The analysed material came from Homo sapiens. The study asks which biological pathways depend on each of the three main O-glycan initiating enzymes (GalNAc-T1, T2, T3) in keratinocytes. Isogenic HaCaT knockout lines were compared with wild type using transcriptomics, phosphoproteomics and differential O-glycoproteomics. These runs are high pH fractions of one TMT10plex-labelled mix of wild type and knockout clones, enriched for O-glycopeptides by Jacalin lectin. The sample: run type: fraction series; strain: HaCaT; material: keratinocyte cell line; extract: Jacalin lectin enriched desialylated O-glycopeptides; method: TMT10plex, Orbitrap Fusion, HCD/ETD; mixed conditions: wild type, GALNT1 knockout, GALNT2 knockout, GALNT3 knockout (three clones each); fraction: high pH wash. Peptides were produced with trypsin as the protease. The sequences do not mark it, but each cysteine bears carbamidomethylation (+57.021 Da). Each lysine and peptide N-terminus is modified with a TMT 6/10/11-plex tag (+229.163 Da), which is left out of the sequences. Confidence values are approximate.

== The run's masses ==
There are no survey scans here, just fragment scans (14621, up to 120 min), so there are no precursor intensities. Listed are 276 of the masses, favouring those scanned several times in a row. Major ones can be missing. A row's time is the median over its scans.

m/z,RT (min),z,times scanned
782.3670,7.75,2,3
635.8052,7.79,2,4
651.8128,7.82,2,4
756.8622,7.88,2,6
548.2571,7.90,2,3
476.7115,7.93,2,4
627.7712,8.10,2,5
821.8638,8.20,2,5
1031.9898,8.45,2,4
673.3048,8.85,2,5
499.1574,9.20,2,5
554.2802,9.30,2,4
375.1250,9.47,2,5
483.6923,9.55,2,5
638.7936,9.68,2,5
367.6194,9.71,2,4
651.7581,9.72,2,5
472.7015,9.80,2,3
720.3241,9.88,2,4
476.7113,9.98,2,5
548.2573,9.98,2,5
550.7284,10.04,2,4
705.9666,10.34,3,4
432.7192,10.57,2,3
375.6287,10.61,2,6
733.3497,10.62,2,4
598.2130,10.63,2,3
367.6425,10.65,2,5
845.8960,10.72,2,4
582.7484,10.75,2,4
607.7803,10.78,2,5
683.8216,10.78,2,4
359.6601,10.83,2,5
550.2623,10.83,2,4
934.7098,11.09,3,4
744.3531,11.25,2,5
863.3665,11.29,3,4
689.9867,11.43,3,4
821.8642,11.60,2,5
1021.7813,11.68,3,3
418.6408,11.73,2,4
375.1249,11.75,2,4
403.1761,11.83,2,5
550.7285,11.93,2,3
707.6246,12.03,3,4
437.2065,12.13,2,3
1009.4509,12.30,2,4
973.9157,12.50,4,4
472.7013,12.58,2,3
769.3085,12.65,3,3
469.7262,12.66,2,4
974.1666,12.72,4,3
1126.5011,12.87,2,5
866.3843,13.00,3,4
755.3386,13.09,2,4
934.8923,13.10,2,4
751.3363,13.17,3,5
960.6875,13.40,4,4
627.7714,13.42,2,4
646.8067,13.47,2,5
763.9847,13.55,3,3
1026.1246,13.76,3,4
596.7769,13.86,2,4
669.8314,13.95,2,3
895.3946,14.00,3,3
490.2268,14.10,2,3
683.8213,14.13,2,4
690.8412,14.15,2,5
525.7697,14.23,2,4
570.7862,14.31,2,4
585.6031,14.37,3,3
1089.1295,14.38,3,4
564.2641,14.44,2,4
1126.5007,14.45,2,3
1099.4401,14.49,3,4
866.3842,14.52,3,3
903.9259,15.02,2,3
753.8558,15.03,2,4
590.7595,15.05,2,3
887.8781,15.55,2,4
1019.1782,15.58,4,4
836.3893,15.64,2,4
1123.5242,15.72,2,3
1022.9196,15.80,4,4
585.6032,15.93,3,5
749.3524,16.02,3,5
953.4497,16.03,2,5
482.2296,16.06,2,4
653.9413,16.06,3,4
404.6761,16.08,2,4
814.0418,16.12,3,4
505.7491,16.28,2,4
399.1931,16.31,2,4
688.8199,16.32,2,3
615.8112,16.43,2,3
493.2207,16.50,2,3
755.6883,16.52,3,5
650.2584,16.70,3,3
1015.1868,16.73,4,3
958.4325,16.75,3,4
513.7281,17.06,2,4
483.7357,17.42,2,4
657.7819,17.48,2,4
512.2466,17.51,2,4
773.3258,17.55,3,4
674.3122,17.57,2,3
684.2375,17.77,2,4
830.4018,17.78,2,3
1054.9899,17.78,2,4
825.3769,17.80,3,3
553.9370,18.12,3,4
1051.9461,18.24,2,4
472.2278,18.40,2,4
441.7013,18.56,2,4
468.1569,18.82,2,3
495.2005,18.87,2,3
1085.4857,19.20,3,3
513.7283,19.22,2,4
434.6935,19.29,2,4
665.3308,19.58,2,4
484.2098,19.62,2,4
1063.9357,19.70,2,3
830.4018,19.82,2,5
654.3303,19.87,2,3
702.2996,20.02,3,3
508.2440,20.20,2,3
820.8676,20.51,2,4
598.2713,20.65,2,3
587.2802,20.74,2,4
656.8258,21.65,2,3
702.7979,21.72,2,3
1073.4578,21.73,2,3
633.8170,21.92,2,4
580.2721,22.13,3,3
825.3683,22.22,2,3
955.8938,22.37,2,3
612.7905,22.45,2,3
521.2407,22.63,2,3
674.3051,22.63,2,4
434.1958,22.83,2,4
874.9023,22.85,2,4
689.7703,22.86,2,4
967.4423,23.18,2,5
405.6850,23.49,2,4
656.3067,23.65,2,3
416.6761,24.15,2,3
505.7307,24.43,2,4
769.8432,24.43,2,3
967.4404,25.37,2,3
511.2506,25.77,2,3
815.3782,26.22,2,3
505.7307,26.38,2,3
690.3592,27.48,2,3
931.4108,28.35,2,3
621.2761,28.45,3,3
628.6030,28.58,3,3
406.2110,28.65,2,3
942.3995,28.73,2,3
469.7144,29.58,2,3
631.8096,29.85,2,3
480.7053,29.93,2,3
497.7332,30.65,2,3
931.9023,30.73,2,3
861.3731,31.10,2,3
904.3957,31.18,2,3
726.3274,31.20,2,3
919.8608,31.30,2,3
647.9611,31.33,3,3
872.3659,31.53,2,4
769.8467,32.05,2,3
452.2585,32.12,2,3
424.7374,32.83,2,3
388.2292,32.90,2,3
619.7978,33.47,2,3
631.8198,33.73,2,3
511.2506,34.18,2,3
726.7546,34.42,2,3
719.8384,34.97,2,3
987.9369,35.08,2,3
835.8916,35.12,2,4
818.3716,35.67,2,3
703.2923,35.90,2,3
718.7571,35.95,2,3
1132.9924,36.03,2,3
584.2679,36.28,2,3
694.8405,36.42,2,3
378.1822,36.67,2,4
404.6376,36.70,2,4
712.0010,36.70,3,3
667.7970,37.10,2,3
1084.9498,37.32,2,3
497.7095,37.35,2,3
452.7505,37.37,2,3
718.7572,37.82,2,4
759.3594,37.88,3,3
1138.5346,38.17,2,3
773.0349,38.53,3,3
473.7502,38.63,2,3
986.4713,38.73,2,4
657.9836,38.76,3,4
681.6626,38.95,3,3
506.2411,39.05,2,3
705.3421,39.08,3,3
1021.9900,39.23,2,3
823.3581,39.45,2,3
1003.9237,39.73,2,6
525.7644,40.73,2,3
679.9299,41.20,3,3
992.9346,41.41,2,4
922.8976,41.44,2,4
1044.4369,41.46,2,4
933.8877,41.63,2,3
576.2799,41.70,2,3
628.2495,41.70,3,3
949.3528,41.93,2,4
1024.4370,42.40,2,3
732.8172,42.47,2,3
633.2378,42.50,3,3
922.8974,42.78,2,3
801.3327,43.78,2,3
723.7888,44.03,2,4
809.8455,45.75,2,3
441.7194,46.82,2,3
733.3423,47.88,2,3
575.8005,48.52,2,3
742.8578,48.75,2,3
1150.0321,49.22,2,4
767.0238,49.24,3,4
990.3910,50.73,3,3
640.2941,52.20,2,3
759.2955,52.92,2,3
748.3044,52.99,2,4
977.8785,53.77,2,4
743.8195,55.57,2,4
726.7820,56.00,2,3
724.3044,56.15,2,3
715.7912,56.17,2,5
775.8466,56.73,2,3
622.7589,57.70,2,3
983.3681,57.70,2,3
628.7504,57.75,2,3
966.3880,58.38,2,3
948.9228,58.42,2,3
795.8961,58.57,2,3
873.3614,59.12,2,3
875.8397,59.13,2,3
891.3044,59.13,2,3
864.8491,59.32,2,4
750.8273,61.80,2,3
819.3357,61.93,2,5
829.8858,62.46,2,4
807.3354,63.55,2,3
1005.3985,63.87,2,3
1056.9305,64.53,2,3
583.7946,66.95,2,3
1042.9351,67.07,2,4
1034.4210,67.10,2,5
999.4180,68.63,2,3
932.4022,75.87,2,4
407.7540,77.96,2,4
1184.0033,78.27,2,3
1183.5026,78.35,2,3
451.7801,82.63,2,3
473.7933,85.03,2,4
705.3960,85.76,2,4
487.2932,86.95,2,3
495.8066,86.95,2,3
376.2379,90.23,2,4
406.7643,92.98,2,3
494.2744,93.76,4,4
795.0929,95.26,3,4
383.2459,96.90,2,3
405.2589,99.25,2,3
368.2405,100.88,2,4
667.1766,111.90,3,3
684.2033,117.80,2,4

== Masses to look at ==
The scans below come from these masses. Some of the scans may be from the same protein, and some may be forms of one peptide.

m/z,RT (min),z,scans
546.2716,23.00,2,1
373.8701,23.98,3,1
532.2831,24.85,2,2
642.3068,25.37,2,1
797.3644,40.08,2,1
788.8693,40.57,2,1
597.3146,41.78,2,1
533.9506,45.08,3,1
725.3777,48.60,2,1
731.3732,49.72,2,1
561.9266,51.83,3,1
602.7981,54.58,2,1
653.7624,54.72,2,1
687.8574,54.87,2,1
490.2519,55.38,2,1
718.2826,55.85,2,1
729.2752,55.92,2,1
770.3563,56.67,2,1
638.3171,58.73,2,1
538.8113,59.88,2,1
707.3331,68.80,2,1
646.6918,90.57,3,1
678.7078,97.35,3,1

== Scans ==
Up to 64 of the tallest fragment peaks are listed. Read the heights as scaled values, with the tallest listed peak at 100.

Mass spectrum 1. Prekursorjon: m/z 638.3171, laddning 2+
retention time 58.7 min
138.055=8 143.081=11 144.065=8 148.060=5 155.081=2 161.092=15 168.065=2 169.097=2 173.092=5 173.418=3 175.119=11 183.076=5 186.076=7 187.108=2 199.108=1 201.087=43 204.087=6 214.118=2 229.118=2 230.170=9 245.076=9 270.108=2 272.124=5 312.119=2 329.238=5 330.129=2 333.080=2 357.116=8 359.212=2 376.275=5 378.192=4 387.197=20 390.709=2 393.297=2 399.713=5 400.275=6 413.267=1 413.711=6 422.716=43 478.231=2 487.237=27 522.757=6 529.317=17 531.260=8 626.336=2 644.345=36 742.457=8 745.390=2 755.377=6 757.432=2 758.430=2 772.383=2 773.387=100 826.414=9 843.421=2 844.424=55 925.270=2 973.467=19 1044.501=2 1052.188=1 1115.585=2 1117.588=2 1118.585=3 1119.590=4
Putative peptide: VAEDEAEAAAA
Certainty: very strong, 99%
Protein: Amino acid transporter heavy chain SLC3A2 (SLC3A2, P08195)
Fragment ions:
* 161.092 = y2
* 329.238 = b1
* 400.275 = b2
* 529.317 = b3
* 644.345 = b4
* 773.387 = b5
* 844.424 = b6
* 973.467 = b7
* 1044.501 = b8
* 143.081 = y2-H2O
* 214.118 = y3-H2O
* 626.336 = b4-H2O
* 755.377 = b5-H2O
* 826.414 = b6-H2O
* 745.390 = a5
* 173.092 = internal AE-CO
* 183.076 = internal AE-H2O
* 201.087 = internal AE
* 245.076 = internal ED
* 272.124 = internal AEA
* 312.119 = internal EAE-H2O
* 330.129 = internal EAE
* 230.170 = cleaved tag

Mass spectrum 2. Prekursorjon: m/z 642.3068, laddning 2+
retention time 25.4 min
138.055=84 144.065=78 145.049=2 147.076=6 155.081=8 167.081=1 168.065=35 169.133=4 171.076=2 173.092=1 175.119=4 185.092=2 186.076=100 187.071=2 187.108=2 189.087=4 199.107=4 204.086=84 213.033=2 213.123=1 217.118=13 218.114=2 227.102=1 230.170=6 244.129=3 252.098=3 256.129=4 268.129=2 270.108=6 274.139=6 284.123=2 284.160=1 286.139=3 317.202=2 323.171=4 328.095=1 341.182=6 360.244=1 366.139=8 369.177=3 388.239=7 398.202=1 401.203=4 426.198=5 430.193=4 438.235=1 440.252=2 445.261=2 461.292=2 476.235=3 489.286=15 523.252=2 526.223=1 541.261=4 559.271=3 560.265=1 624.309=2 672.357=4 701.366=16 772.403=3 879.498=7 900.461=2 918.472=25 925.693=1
Putative peptide: SATPDAQ, carrying O-linked sugar of composition HexNAc1Hex1 (+365.132 Da) at an undetermined site
Certainty: strong, 90%
Protein: Keratinocyte differentiation-associated protein (KRTDAP, P60985) (or a close relative)
Fragment ions:
* 147.076 = y1
* 218.114 = y2
* 430.193 = y4
* 317.202 = b1
* 388.239 = b2
* 489.286 = b3
* 701.366 = b5
* 772.403 = b6
* 360.244 = a2
* 461.292 = a3
* 138.055 = HexNAc fragment
* 144.065 = HexNAc fragment
* 168.065 = HexNAc-2H2O
* 186.076 = HexNAc-H2O
* 204.086 = HexNAc
* 366.139 = HexHexNAc
* 918.472 = Y0
* 155.081 = internal AT-H2O
* 173.092 = internal AT
* 187.071 = internal DA
* 199.107 = internal TP
* 284.123 = internal PDA
* 230.170 = cleaved tag

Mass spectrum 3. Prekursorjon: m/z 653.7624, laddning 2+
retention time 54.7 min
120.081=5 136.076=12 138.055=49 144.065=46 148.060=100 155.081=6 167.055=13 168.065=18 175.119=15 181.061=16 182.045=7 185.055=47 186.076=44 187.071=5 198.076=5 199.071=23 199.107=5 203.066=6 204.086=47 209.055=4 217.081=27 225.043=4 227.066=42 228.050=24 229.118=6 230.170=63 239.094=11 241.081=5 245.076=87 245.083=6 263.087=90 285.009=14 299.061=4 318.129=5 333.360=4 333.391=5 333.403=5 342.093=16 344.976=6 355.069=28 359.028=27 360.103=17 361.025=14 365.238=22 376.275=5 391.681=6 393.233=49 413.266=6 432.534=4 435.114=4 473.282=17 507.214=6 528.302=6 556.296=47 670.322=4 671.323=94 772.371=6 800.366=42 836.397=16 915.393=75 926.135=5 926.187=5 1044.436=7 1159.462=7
Putative peptide: YYDEDEDE
Certainty: very strong, 99%
Protein: LIM domain and actin-binding protein 1 (LIMA1, Q9UHB6)
Fragment ions:
* 148.060 = y1
* 263.087 = y2
* 393.233 = b1
* 556.296 = b2
* 671.323 = b3
* 800.366 = b4
* 915.393 = b5
* 1044.436 = b6
* 1159.462 = b7
* 245.076 = y2-H2O
* 365.238 = a1
* 528.302 = a2
* 772.371 = a4
* 342.093 = internal DED-H2O
* 360.103 = internal DED
* 136.076 = Imm-Y
* 230.170 = cleaved tag

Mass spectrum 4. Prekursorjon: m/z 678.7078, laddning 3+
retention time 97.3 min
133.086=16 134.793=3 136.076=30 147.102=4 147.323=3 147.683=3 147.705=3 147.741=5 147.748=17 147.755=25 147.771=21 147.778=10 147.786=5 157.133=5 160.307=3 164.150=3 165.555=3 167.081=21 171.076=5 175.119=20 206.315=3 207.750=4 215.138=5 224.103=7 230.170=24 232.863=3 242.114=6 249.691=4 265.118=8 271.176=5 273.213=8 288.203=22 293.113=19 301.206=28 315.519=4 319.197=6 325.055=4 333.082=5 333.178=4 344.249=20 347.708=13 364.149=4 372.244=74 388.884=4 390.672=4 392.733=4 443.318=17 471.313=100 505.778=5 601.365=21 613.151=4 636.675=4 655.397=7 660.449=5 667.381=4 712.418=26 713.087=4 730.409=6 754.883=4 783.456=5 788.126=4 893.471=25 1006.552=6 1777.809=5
Putative peptide: AAVPSGASTGIYEALELR
Certainty: very strong, 99%
Protein: Alpha-enolase (ENO1, P06733) (or a close relative)
Fragment ions:
* 175.119 = y1
* 288.203 = y2
* 601.365 = y5
* 730.409 = y6
* 893.471 = y7
* 1006.552 = y8
* 301.206 = b1
* 372.244 = b2
* 471.313 = b3
* 655.397 = b5
* 712.418 = b6
* 783.456 = b7
* 271.176 = y2-NH3
* 273.213 = a1
* 344.249 = a2
* 443.318 = a3
* 224.103 = internal PSG-H2O
* 242.114 = internal PSG
* 265.118 = internal YE-CO
* 293.113 = internal YE
* 364.149 = internal YEA
* 136.076 = Imm-Y
* 230.170 = cleaved tag

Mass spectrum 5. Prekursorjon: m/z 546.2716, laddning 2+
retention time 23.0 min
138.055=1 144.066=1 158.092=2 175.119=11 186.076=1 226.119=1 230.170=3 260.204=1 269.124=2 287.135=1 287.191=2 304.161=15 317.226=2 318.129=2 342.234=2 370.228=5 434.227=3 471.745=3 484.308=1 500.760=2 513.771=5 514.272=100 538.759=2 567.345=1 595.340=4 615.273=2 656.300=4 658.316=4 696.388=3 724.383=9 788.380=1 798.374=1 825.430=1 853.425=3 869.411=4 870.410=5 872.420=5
Putative peptide: GM(+15.99)PQEER
Certainty: strong, 95%
Protein: Spliceosome RNA helicase DDX39B (DDX39B, Q13838)
Fragment ions:
* 175.119 = y1
* 304.161 = y2
* 658.316 = y5
* 287.191 = b1
* 434.227 = b2
* 788.380 = b5
* 158.092 = y1-NH3
* 287.135 = y2-NH3
* 370.228 = b2-CH4SO
* 595.340 = b4-CH4SO
* 724.383 = b5-CH4SO
* 853.425 = b6-CH4SO
* 514.272 = parent-CH4SO 2+
* 230.170 = cleaved tag

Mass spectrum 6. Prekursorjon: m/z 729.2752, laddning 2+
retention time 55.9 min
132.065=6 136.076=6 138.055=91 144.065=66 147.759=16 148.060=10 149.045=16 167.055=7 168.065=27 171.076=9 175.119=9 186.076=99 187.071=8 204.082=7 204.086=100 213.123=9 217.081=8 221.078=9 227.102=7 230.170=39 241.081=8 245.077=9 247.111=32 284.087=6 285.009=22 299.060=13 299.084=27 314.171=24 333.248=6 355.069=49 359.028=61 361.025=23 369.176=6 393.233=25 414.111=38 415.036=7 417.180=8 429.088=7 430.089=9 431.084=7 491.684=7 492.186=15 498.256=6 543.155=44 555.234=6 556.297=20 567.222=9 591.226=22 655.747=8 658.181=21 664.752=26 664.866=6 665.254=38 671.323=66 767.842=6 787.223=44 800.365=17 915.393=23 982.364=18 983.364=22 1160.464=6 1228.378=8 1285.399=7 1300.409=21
Compared with scan 3, this peptide measures about 151.03 Da heavier. The peaks in common include that scan's b1, b2, b3, b4, b5 and y1. Shifted by that mass: that scan's y2 to 414.111 (y3 here).
Putative peptide: YYDEDEDEE and a sodium ion in place of a proton (+21.982 Da), position not fixed by the fragments
Certainty: strong, 90%
Protein: LIM domain and actin-binding protein 1 (LIMA1, Q9UHB6)
Fragment ions:
* 148.060 = y1
* 299.084 = y2
* 414.111 = y3
* 543.155 = y4
* 658.181 = y5
* 787.223 = y6
* 393.233 = b1
* 556.297 = b2
* 671.323 = b3
* 800.365 = b4
* 915.393 = b5
* 136.076 = Imm-Y
* 230.170 = cleaved tag

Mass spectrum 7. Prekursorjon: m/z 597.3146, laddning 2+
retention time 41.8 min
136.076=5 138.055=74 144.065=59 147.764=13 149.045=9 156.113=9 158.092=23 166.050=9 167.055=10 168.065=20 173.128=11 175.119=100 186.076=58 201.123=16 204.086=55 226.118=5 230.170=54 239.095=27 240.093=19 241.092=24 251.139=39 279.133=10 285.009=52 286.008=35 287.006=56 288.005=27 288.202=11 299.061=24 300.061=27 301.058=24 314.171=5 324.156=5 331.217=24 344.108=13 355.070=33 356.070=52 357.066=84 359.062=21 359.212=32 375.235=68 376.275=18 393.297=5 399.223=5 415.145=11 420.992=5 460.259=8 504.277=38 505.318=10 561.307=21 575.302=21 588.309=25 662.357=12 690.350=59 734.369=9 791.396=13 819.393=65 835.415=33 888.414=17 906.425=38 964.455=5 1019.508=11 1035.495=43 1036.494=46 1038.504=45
Putative peptide: ETTEESLR
Certainty: very strong, 99%
Protein: Heterogeneous nuclear ribonucleoproteins A2/B1 (HNRNPA2B1, P22626)
Fragment ions:
* 175.119 = y1
* 288.202 = y2
* 375.235 = y3
* 504.277 = y4
* 734.369 = y6
* 835.415 = y7
* 359.212 = b1
* 460.259 = b2
* 561.307 = b3
* 690.350 = b4
* 819.393 = b5
* 906.425 = b6
* 1019.508 = b7
* 158.092 = y1-NH3
* 888.414 = b6-H2O
* 331.217 = a1
* 662.357 = a4
* 791.396 = a5
* 588.309 = parent-H2O 2+
* 230.170 = cleaved tag

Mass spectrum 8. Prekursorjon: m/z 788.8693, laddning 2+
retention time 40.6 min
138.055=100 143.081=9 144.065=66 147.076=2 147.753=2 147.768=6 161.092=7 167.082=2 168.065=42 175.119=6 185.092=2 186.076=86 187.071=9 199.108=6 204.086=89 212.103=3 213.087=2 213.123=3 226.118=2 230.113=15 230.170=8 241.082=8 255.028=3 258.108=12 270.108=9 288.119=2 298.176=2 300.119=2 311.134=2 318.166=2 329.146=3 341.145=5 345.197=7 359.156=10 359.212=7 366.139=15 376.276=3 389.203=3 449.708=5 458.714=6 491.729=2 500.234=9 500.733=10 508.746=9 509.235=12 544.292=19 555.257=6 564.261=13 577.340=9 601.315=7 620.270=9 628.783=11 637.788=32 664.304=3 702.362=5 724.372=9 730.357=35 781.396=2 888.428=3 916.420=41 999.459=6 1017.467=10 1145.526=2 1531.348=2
Putative peptide: EGQGEGETQEAAAA
Certainty: very strong, 99%
Protein: Epiplakin (EPPK1, P58107)
Fragment ions:
* 161.092 = y2
* 359.212 = b1
* 544.292 = b3
* 601.315 = b4
* 730.357 = b5
* 916.420 = b7
* 1017.467 = b8
* 1145.526 = b9
* 143.081 = y2-H2O
* 999.459 = b8-H2O
* 702.362 = a5
* 888.428 = a7
* 230.170 = cleaved tag

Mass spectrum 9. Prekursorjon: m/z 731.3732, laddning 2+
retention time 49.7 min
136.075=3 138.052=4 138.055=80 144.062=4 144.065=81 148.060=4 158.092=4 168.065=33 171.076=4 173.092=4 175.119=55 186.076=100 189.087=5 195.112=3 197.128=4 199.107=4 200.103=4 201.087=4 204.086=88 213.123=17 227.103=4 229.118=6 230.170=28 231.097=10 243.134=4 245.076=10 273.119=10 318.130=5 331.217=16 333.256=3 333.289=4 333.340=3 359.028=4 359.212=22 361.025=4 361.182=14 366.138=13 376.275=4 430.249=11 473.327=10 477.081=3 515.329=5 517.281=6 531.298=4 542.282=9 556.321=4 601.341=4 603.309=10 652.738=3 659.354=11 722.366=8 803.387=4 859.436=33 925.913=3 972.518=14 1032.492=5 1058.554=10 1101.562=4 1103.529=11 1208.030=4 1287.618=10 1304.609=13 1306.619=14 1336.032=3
Putative peptide: EATQAEIEADR
Certainty: very strong, 99%
Protein: Laminin subunit gamma-2 (LAMC2, Q13753)
Fragment ions:
* 175.119 = y1
* 361.182 = y3
* 603.309 = y5
* 803.387 = y7
* 1032.492 = y9
* 1103.529 = y10
* 359.212 = b1
* 430.249 = b2
* 531.298 = b3
* 659.354 = b4
* 859.436 = b6
* 972.518 = b7
* 1101.562 = b8
* 1287.618 = b10
* 158.092 = y1-NH3
* 273.119 = y2-NH3
* 331.217 = a1
* 722.366 = parent-H2O 2+
* 230.170 = cleaved tag

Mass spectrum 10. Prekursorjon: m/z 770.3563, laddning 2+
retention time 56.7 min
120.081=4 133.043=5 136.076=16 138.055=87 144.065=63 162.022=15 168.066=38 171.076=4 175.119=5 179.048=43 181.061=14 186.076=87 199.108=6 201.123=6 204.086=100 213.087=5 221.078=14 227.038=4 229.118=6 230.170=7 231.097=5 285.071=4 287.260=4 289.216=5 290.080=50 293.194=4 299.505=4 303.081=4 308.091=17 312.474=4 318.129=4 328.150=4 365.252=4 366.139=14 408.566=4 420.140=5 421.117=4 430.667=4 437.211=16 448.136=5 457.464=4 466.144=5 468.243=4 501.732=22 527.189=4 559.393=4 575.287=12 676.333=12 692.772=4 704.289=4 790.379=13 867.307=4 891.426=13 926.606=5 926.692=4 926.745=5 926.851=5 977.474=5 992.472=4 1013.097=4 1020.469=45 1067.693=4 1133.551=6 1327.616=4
Putative peptide: SEETNTEIVEC
Certainty: very strong, 99%
Protein: Proliferation marker protein Ki-67 (MKI67, P46013)
Fragment ions:
* 179.048 = y1
* 308.091 = y2
* 575.287 = b3
* 676.333 = b4
* 790.379 = b5
* 891.426 = b6
* 1020.469 = b7
* 1133.551 = b8
* 290.080 = y2-H2O
* 992.472 = a7
* 133.043 = Imm-C(cam)
* 230.170 = cleaved tag

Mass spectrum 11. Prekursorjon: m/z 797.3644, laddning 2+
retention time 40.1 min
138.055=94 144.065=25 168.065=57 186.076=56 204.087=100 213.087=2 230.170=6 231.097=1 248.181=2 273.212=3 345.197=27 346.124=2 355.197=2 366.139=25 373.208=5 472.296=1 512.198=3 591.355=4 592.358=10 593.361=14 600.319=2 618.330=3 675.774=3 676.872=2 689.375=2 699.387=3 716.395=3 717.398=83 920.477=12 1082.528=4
Putative peptide: not identified

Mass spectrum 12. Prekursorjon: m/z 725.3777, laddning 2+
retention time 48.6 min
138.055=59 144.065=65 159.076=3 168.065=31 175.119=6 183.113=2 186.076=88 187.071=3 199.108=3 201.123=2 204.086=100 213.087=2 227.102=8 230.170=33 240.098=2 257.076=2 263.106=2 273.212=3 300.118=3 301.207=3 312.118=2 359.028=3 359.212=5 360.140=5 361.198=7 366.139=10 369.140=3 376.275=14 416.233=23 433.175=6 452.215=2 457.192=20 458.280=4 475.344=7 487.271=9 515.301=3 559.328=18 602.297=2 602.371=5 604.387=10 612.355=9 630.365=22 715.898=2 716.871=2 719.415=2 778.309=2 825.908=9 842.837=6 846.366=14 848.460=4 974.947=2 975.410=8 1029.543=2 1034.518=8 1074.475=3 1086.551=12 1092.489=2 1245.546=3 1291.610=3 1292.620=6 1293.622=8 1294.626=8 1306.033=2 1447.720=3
Putative peptide: ADGEEDEVK
Certainty: strong, 90%
Protein: Spliceosome associated factor 3, U4/U6 recycling protein (SART3, Q15020)
Fragment ions:
* 376.275 = y1
* 475.344 = y2
* 604.387 = y3
* 719.415 = y4
* 848.460 = y5
* 1034.518 = y7
* 301.207 = b1
* 416.233 = b2
* 602.297 = b4
* 846.366 = b6
* 975.410 = b7
* 1074.475 = b8
* 273.212 = a1
* 230.170 = cleaved tag

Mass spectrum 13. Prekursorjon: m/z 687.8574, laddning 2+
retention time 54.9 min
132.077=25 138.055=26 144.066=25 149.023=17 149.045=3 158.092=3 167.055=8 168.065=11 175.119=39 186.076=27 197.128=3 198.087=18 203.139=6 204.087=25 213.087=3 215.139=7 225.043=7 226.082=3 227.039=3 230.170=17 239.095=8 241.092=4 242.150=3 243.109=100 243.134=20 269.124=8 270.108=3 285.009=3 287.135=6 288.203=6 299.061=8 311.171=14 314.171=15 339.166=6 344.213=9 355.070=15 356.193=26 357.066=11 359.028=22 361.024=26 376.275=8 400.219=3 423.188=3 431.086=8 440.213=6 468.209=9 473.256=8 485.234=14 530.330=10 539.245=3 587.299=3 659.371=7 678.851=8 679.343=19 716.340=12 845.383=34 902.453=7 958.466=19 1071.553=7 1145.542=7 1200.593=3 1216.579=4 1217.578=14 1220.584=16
Putative peptide: NENEEILER
Certainty: very strong, 99%
Protein: LIM domain and actin-binding protein 1 (LIMA1, Q9UHB6)
Fragment ions:
* 175.119 = y1
* 530.330 = y4
* 659.371 = y5
* 902.453 = y7
* 344.213 = b1
* 473.256 = b2
* 587.299 = b3
* 716.340 = b4
* 845.383 = b5
* 958.466 = b6
* 1071.553 = b7
* 1200.593 = b8
* 158.092 = y1-NH3
* 287.135 = y2-NH3
* 400.219 = y3-NH3
* 678.851 = parent-H2O 2+
* 679.343 = parent-NH3 2+
* 230.170 = cleaved tag

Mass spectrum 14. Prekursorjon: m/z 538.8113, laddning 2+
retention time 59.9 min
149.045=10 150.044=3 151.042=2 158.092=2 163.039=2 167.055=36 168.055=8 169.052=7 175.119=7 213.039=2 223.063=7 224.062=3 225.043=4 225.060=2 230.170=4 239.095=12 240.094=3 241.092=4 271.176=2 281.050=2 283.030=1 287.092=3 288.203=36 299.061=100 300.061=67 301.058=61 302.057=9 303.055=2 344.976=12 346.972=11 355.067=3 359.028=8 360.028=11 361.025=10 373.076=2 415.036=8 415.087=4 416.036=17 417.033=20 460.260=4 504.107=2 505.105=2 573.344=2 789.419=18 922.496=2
Putative peptide: TEITDLR
Certainty: strong, 90%
Protein: Keratin, type I cytoskeletal 15 (KRT15, P19012) (or a close relative)
Fragment ions:
* 175.119 = y1
* 288.203 = y2
* 460.260 = b2
* 573.344 = b3
* 789.419 = b5
* 158.092 = y1-NH3
* 271.176 = y2-NH3
* 230.170 = cleaved tag

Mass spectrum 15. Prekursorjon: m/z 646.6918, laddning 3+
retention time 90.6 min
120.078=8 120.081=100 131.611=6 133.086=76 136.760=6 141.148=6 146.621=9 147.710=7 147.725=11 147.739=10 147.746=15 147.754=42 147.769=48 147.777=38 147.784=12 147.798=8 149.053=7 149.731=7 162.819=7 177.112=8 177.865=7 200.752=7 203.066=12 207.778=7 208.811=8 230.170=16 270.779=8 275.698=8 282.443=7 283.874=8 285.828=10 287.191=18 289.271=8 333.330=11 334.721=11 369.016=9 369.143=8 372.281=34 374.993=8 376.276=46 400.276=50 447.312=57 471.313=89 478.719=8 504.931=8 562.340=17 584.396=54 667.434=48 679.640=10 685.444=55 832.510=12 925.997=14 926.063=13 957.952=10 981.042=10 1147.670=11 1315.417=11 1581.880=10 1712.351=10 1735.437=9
Putative peptide: GLAITFVSDENDAK
Certainty: very strong, 99%
Protein: Spliceosome RNA helicase DDX39B (DDX39B, Q13838) (or a close relative)
Fragment ions:
* 376.276 = y1
* 447.312 = y2
* 562.340 = y3
* 287.191 = b1
* 400.276 = b2
* 471.313 = b3
* 584.396 = b4
* 685.444 = b5
* 832.510 = b6
* 667.434 = b5-H2O
* 372.281 = a2
* 203.066 = internal SD
* 120.081 = Imm-F
* 230.170 = cleaved tag

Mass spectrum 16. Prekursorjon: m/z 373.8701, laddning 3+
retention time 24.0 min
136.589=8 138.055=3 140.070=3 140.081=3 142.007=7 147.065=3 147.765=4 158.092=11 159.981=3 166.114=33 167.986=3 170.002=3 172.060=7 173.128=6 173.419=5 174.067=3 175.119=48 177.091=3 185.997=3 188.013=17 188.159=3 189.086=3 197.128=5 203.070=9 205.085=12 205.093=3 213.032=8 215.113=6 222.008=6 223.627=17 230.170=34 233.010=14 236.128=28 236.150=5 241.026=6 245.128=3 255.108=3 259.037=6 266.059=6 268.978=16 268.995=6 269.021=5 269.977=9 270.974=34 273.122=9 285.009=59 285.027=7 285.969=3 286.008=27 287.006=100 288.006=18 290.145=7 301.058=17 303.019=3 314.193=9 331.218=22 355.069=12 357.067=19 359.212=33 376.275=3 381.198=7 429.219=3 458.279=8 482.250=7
Putative peptide: EVSEDRR
Certainty: strong, 95%
Protein: Epiplakin (EPPK1, P58107)
Fragment ions:
* 175.119 = y1
* 331.218 = y2
* 166.114 = y2 2+
* 223.627 = y3 2+
* 381.198 = y6 2+
* 359.212 = b1
* 458.279 = b2
* 158.092 = y1-NH3
* 314.193 = y2-NH3
* 429.219 = y3-NH3
* 215.113 = y3-NH3 2+
* 230.170 = cleaved tag

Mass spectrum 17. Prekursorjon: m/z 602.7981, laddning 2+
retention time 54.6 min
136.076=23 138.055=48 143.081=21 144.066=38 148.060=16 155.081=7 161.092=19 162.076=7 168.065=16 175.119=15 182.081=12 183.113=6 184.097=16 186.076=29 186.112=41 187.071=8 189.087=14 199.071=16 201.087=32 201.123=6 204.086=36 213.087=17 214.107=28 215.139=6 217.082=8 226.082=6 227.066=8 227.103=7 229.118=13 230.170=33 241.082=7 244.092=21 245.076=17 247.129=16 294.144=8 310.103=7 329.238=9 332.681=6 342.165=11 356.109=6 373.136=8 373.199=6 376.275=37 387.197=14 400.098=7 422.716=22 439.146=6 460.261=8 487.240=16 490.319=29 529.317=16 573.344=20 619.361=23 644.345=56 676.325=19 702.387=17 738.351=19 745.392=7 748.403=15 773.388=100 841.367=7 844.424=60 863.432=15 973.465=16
Relative to scan 1, the neutral mass is about 71.04 Da lighter. Recurring here: that scan's b1, b3, b4, b5, b6, b7 and y2.
Putative peptide: VAEDEAEAAA
Certainty: very strong, 99%
Protein: Amino acid transporter heavy chain SLC3A2 (SLC3A2, P08195)
Fragment ions:
* 161.092 = y2
* 329.238 = b1
* 529.317 = b3
* 644.345 = b4
* 773.388 = b5
* 844.424 = b6
* 973.465 = b7
* 143.081 = y2-H2O
* 745.392 = a5
* 230.170 = cleaved tag

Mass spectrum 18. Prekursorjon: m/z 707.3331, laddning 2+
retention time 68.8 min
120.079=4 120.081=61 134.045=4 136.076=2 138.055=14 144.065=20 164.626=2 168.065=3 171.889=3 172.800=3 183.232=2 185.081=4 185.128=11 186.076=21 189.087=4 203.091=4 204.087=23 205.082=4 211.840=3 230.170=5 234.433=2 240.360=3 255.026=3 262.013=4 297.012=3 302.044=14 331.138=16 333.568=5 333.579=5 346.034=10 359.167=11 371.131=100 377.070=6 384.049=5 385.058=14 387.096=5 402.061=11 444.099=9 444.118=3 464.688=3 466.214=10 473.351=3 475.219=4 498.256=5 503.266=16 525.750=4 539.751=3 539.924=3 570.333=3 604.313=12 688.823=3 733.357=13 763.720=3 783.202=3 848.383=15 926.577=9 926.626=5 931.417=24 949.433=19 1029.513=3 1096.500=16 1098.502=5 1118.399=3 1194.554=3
Putative peptide: SGETEDTFIAD
Certainty: very strong, 99%
Protein: Alpha-enolase (ENO1, P06733) (or a close relative)
Fragment ions:
* 134.045 = y1
* 205.082 = y2
* 503.266 = b3
* 604.313 = b4
* 733.357 = b5
* 848.383 = b6
* 949.433 = b7
* 1096.500 = b8
* 931.417 = b7-H2O
* 120.081 = Imm-F
* 230.170 = cleaved tag

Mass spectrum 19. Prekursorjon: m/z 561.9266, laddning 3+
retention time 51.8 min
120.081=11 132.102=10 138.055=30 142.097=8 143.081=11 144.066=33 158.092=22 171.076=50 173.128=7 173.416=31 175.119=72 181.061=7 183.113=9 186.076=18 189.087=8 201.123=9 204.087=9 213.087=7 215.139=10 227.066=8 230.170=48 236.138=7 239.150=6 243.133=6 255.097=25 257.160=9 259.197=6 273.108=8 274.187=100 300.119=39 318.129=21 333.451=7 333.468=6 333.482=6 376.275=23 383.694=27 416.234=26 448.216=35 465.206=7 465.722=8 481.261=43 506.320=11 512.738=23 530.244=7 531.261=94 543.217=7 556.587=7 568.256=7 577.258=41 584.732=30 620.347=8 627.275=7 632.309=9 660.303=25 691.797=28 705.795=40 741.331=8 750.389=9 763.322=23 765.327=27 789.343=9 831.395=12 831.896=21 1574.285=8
Putative peptide: GEDEEENNLEVR, carrying a sodium ion in place of a proton (+21.982 Da) at an undetermined site
Certainty: strong, 90%
Protein: Dolichyl-diphosphooligosaccharide--protein glycosyltransferase subunit 1 (RPN1, P04843)
Fragment ions:
* 175.119 = y1
* 274.187 = y2
* 448.216 = y7 2+
* 512.738 = y8 2+
* 577.258 = y9 2+
* 416.234 = b2
* 531.261 = b3
* 660.303 = b4
* 789.343 = b5
* 158.092 = y1-NH3
* 257.160 = y2-NH3
* 568.256 = y9-H2O 2+
* 259.197 = a1
* 632.309 = a4
* 230.170 = cleaved tag

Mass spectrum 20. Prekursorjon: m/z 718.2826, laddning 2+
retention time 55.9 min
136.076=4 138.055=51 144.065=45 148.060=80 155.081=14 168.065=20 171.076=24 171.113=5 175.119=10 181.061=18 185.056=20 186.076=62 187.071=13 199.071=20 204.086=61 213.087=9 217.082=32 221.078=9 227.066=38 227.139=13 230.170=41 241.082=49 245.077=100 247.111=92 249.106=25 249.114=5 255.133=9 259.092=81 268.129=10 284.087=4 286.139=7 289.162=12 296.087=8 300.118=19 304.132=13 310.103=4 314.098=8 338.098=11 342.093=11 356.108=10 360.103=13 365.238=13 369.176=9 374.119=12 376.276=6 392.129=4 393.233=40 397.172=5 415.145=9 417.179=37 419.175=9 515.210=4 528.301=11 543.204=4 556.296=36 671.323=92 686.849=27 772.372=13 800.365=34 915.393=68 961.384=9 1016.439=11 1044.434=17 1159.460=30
Relative to scan 6, this peptide measures about 21.99 Da lighter. The peaks in common include that scan's b1, b2, b3, b4, b5 and y1. Moved by the same mass: that scan's y3 to 392.129.
Putative peptide: YYDEDEDEE
Certainty: very strong, 99%
Protein: LIM domain and actin-binding protein 1 (LIMA1, Q9UHB6)
Fragment ions:
* 148.060 = y1
* 392.129 = y3
* 393.233 = b1
* 556.296 = b2
* 671.323 = b3
* 800.365 = b4
* 915.393 = b5
* 1044.434 = b6
* 1159.460 = b7
* 259.092 = y2-H2O
* 374.119 = y3-H2O
* 365.238 = a1
* 528.301 = a2
* 772.372 = a4
* 1016.439 = a6
* 342.093 = internal DED-H2O
* 360.103 = internal DED
* 136.076 = Imm-Y
* 230.170 = cleaved tag

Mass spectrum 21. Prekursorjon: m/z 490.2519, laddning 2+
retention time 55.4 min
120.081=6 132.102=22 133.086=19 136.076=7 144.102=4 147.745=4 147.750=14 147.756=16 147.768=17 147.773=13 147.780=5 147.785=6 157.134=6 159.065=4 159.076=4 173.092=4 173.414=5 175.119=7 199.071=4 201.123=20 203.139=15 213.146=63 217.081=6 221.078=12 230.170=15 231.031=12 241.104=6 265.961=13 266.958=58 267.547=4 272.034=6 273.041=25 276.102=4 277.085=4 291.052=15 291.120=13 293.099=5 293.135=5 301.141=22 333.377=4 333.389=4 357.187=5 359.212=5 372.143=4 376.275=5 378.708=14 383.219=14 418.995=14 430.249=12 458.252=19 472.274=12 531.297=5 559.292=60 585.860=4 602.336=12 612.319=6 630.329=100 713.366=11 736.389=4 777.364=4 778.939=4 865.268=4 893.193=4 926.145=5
Putative peptide: EAEAM(+15.99)AL
Certainty: very strong, 99%
Protein: Alpha-soluble NSF attachment protein (NAPA, P54920)
Fragment ions:
* 132.102 = y1
* 203.139 = y2
* 359.212 = b1
* 430.249 = b2
* 559.292 = b3
* 630.329 = b4
* 777.364 = b5
* 612.319 = b4-H2O
* 713.366 = b5-CH4SO
* 531.297 = a3
* 602.336 = a4
* 458.252 = parent-CH4SO 2+
* 230.170 = cleaved tag

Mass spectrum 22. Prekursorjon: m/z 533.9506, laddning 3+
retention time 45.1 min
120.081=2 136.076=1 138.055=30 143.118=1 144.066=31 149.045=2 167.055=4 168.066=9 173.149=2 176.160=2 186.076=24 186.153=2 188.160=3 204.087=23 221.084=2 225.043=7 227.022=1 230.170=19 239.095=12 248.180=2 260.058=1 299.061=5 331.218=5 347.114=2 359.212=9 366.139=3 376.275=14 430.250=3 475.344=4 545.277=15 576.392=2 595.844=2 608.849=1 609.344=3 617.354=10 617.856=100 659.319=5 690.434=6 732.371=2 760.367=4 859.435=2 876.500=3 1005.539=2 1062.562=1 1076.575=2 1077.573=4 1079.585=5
Putative peptide: EADNT(+365.13)VK
Certainty: strong, 90%
Protein: Ephrin-B1 (EFNB1, P98172)
Fragment ions:
* 376.275 = y1
* 475.344 = y2
* 576.392 = y3
* 690.434 = y4
* 876.500 = y6
* 359.212 = b1
* 430.250 = b2
* 545.277 = b3
* 659.319 = b4
* 760.367 = b5
* 859.435 = b6
* 331.218 = a1
* 732.371 = a5
* 138.055 = HexNAc fragment
* 144.066 = HexNAc fragment
* 168.066 = HexNAc-2H2O
* 186.076 = HexNAc-H2O
* 204.087 = HexNAc
* 366.139 = HexHexNAc
* 617.856 = Y0 2+
* 230.170 = cleaved tag

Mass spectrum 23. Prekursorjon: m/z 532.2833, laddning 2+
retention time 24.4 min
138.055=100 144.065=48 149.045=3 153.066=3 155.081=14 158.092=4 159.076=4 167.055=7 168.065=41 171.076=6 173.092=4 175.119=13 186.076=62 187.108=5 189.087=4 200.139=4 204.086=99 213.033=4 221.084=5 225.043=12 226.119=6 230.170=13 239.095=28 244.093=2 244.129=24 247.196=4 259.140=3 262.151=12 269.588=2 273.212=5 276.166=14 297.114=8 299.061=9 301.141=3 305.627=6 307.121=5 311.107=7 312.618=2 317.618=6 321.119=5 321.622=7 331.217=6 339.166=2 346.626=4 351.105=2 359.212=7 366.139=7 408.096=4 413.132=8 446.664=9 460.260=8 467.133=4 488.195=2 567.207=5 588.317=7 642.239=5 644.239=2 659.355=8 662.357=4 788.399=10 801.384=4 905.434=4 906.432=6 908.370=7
Putative peptide: TEAGAETR
Certainty: strong, 90%
Protein: ATP-dependent RNA helicase DDX24 (DDX24, Q9GZR7)
Fragment ions:
* 175.119 = y1
* 276.166 = y2
* 331.217 = b1
* 460.260 = b2
* 588.317 = b4
* 659.355 = b5
* 788.399 = b6
* 158.092 = y1-NH3
* 259.140 = y2-NH3
* 230.170 = cleaved tag

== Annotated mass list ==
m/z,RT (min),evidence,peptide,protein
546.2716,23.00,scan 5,GM(+15.99)PQEER,DDX39B
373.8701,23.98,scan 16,EVSEDRR,EPPK1
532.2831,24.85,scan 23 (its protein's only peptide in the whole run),TEAGAETR,DDX24 (rests on one peptide)
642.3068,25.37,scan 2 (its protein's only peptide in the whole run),"SATPDAQ, carrying O-linked sugar of composition HexNAc1Hex1 (+365.132 Da) at an undetermined site",KRTDAP (or a close relative) (rests on one peptide)
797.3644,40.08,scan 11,unknown,-
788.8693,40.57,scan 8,EGQGEGETQEAAAA,EPPK1
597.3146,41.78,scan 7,ETTEESLR,HNRNPA2B1
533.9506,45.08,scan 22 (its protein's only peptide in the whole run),EADNT(+365.13)VK,EFNB1 (rests on one peptide)
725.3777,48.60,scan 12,ADGEEDEVK,SART3
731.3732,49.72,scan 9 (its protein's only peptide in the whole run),EATQAEIEADR,LAMC2 (rests on one peptide)
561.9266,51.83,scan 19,"GEDEEENNLEVR, carrying a sodium ion in place of a proton (+21.982 Da) at an undetermined site",RPN1
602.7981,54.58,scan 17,VAEDEAEAAA,SLC3A2
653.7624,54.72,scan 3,YYDEDEDE,LIMA1
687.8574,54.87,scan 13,NENEEILER,LIMA1
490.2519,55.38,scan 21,EAEAM(+15.99)AL,NAPA
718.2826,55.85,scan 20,YYDEDEDEE,LIMA1
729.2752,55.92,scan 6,"YYDEDEDEE and a sodium ion in place of a proton (+21.982 Da), position not fixed by the fragments",LIMA1
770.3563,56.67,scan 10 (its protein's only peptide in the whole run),SEETNTEIVEC,MKI67 (rests on one peptide)
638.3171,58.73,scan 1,VAEDEAEAAAA,SLC3A2
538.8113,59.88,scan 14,TEITDLR,KRT15 (or a close relative)
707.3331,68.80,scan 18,SGETEDTFIAD,ENO1 (or a close relative)
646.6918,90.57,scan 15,GLAITFVSDENDAK,DDX39B (or a close relative)
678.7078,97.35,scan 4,AAVPSGASTGIYEALELR,ENO1 (or a close relative)

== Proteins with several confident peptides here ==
- Scans 1 and 17: 2 peptides of Amino acid transporter heavy chain SLC3A2 (SLC3A2, P08195). These scans cover residues 148-158 of its 630 residues.
- Scans 3, 6, 13 and 20: 3 peptides of LIM domain and actin-binding protein 1 (LIMA1, Q9UHB6). These scans cover residues 469-477 and 751-759 of its 759 residues.
- Scans 4 and 18: 2 peptides of Alpha-enolase (ENO1, P06733). These scans cover residues 33-50 and 373-383 of its 434 residues. Each could also come from a close relative.
- Scans 5 and 15: 2 peptides of Spliceosome RNA helicase DDX39B (DDX39B, Q13838). These scans cover residues 320-326 and 385-398 of its 428 residues. 1 of the peptides could also come from a close relative.
- Scans 8 and 16: 2 peptides of Epiplakin (EPPK1, P58107). These scans cover residues 2462-2468 and 2614-2627 of its 5088 residues.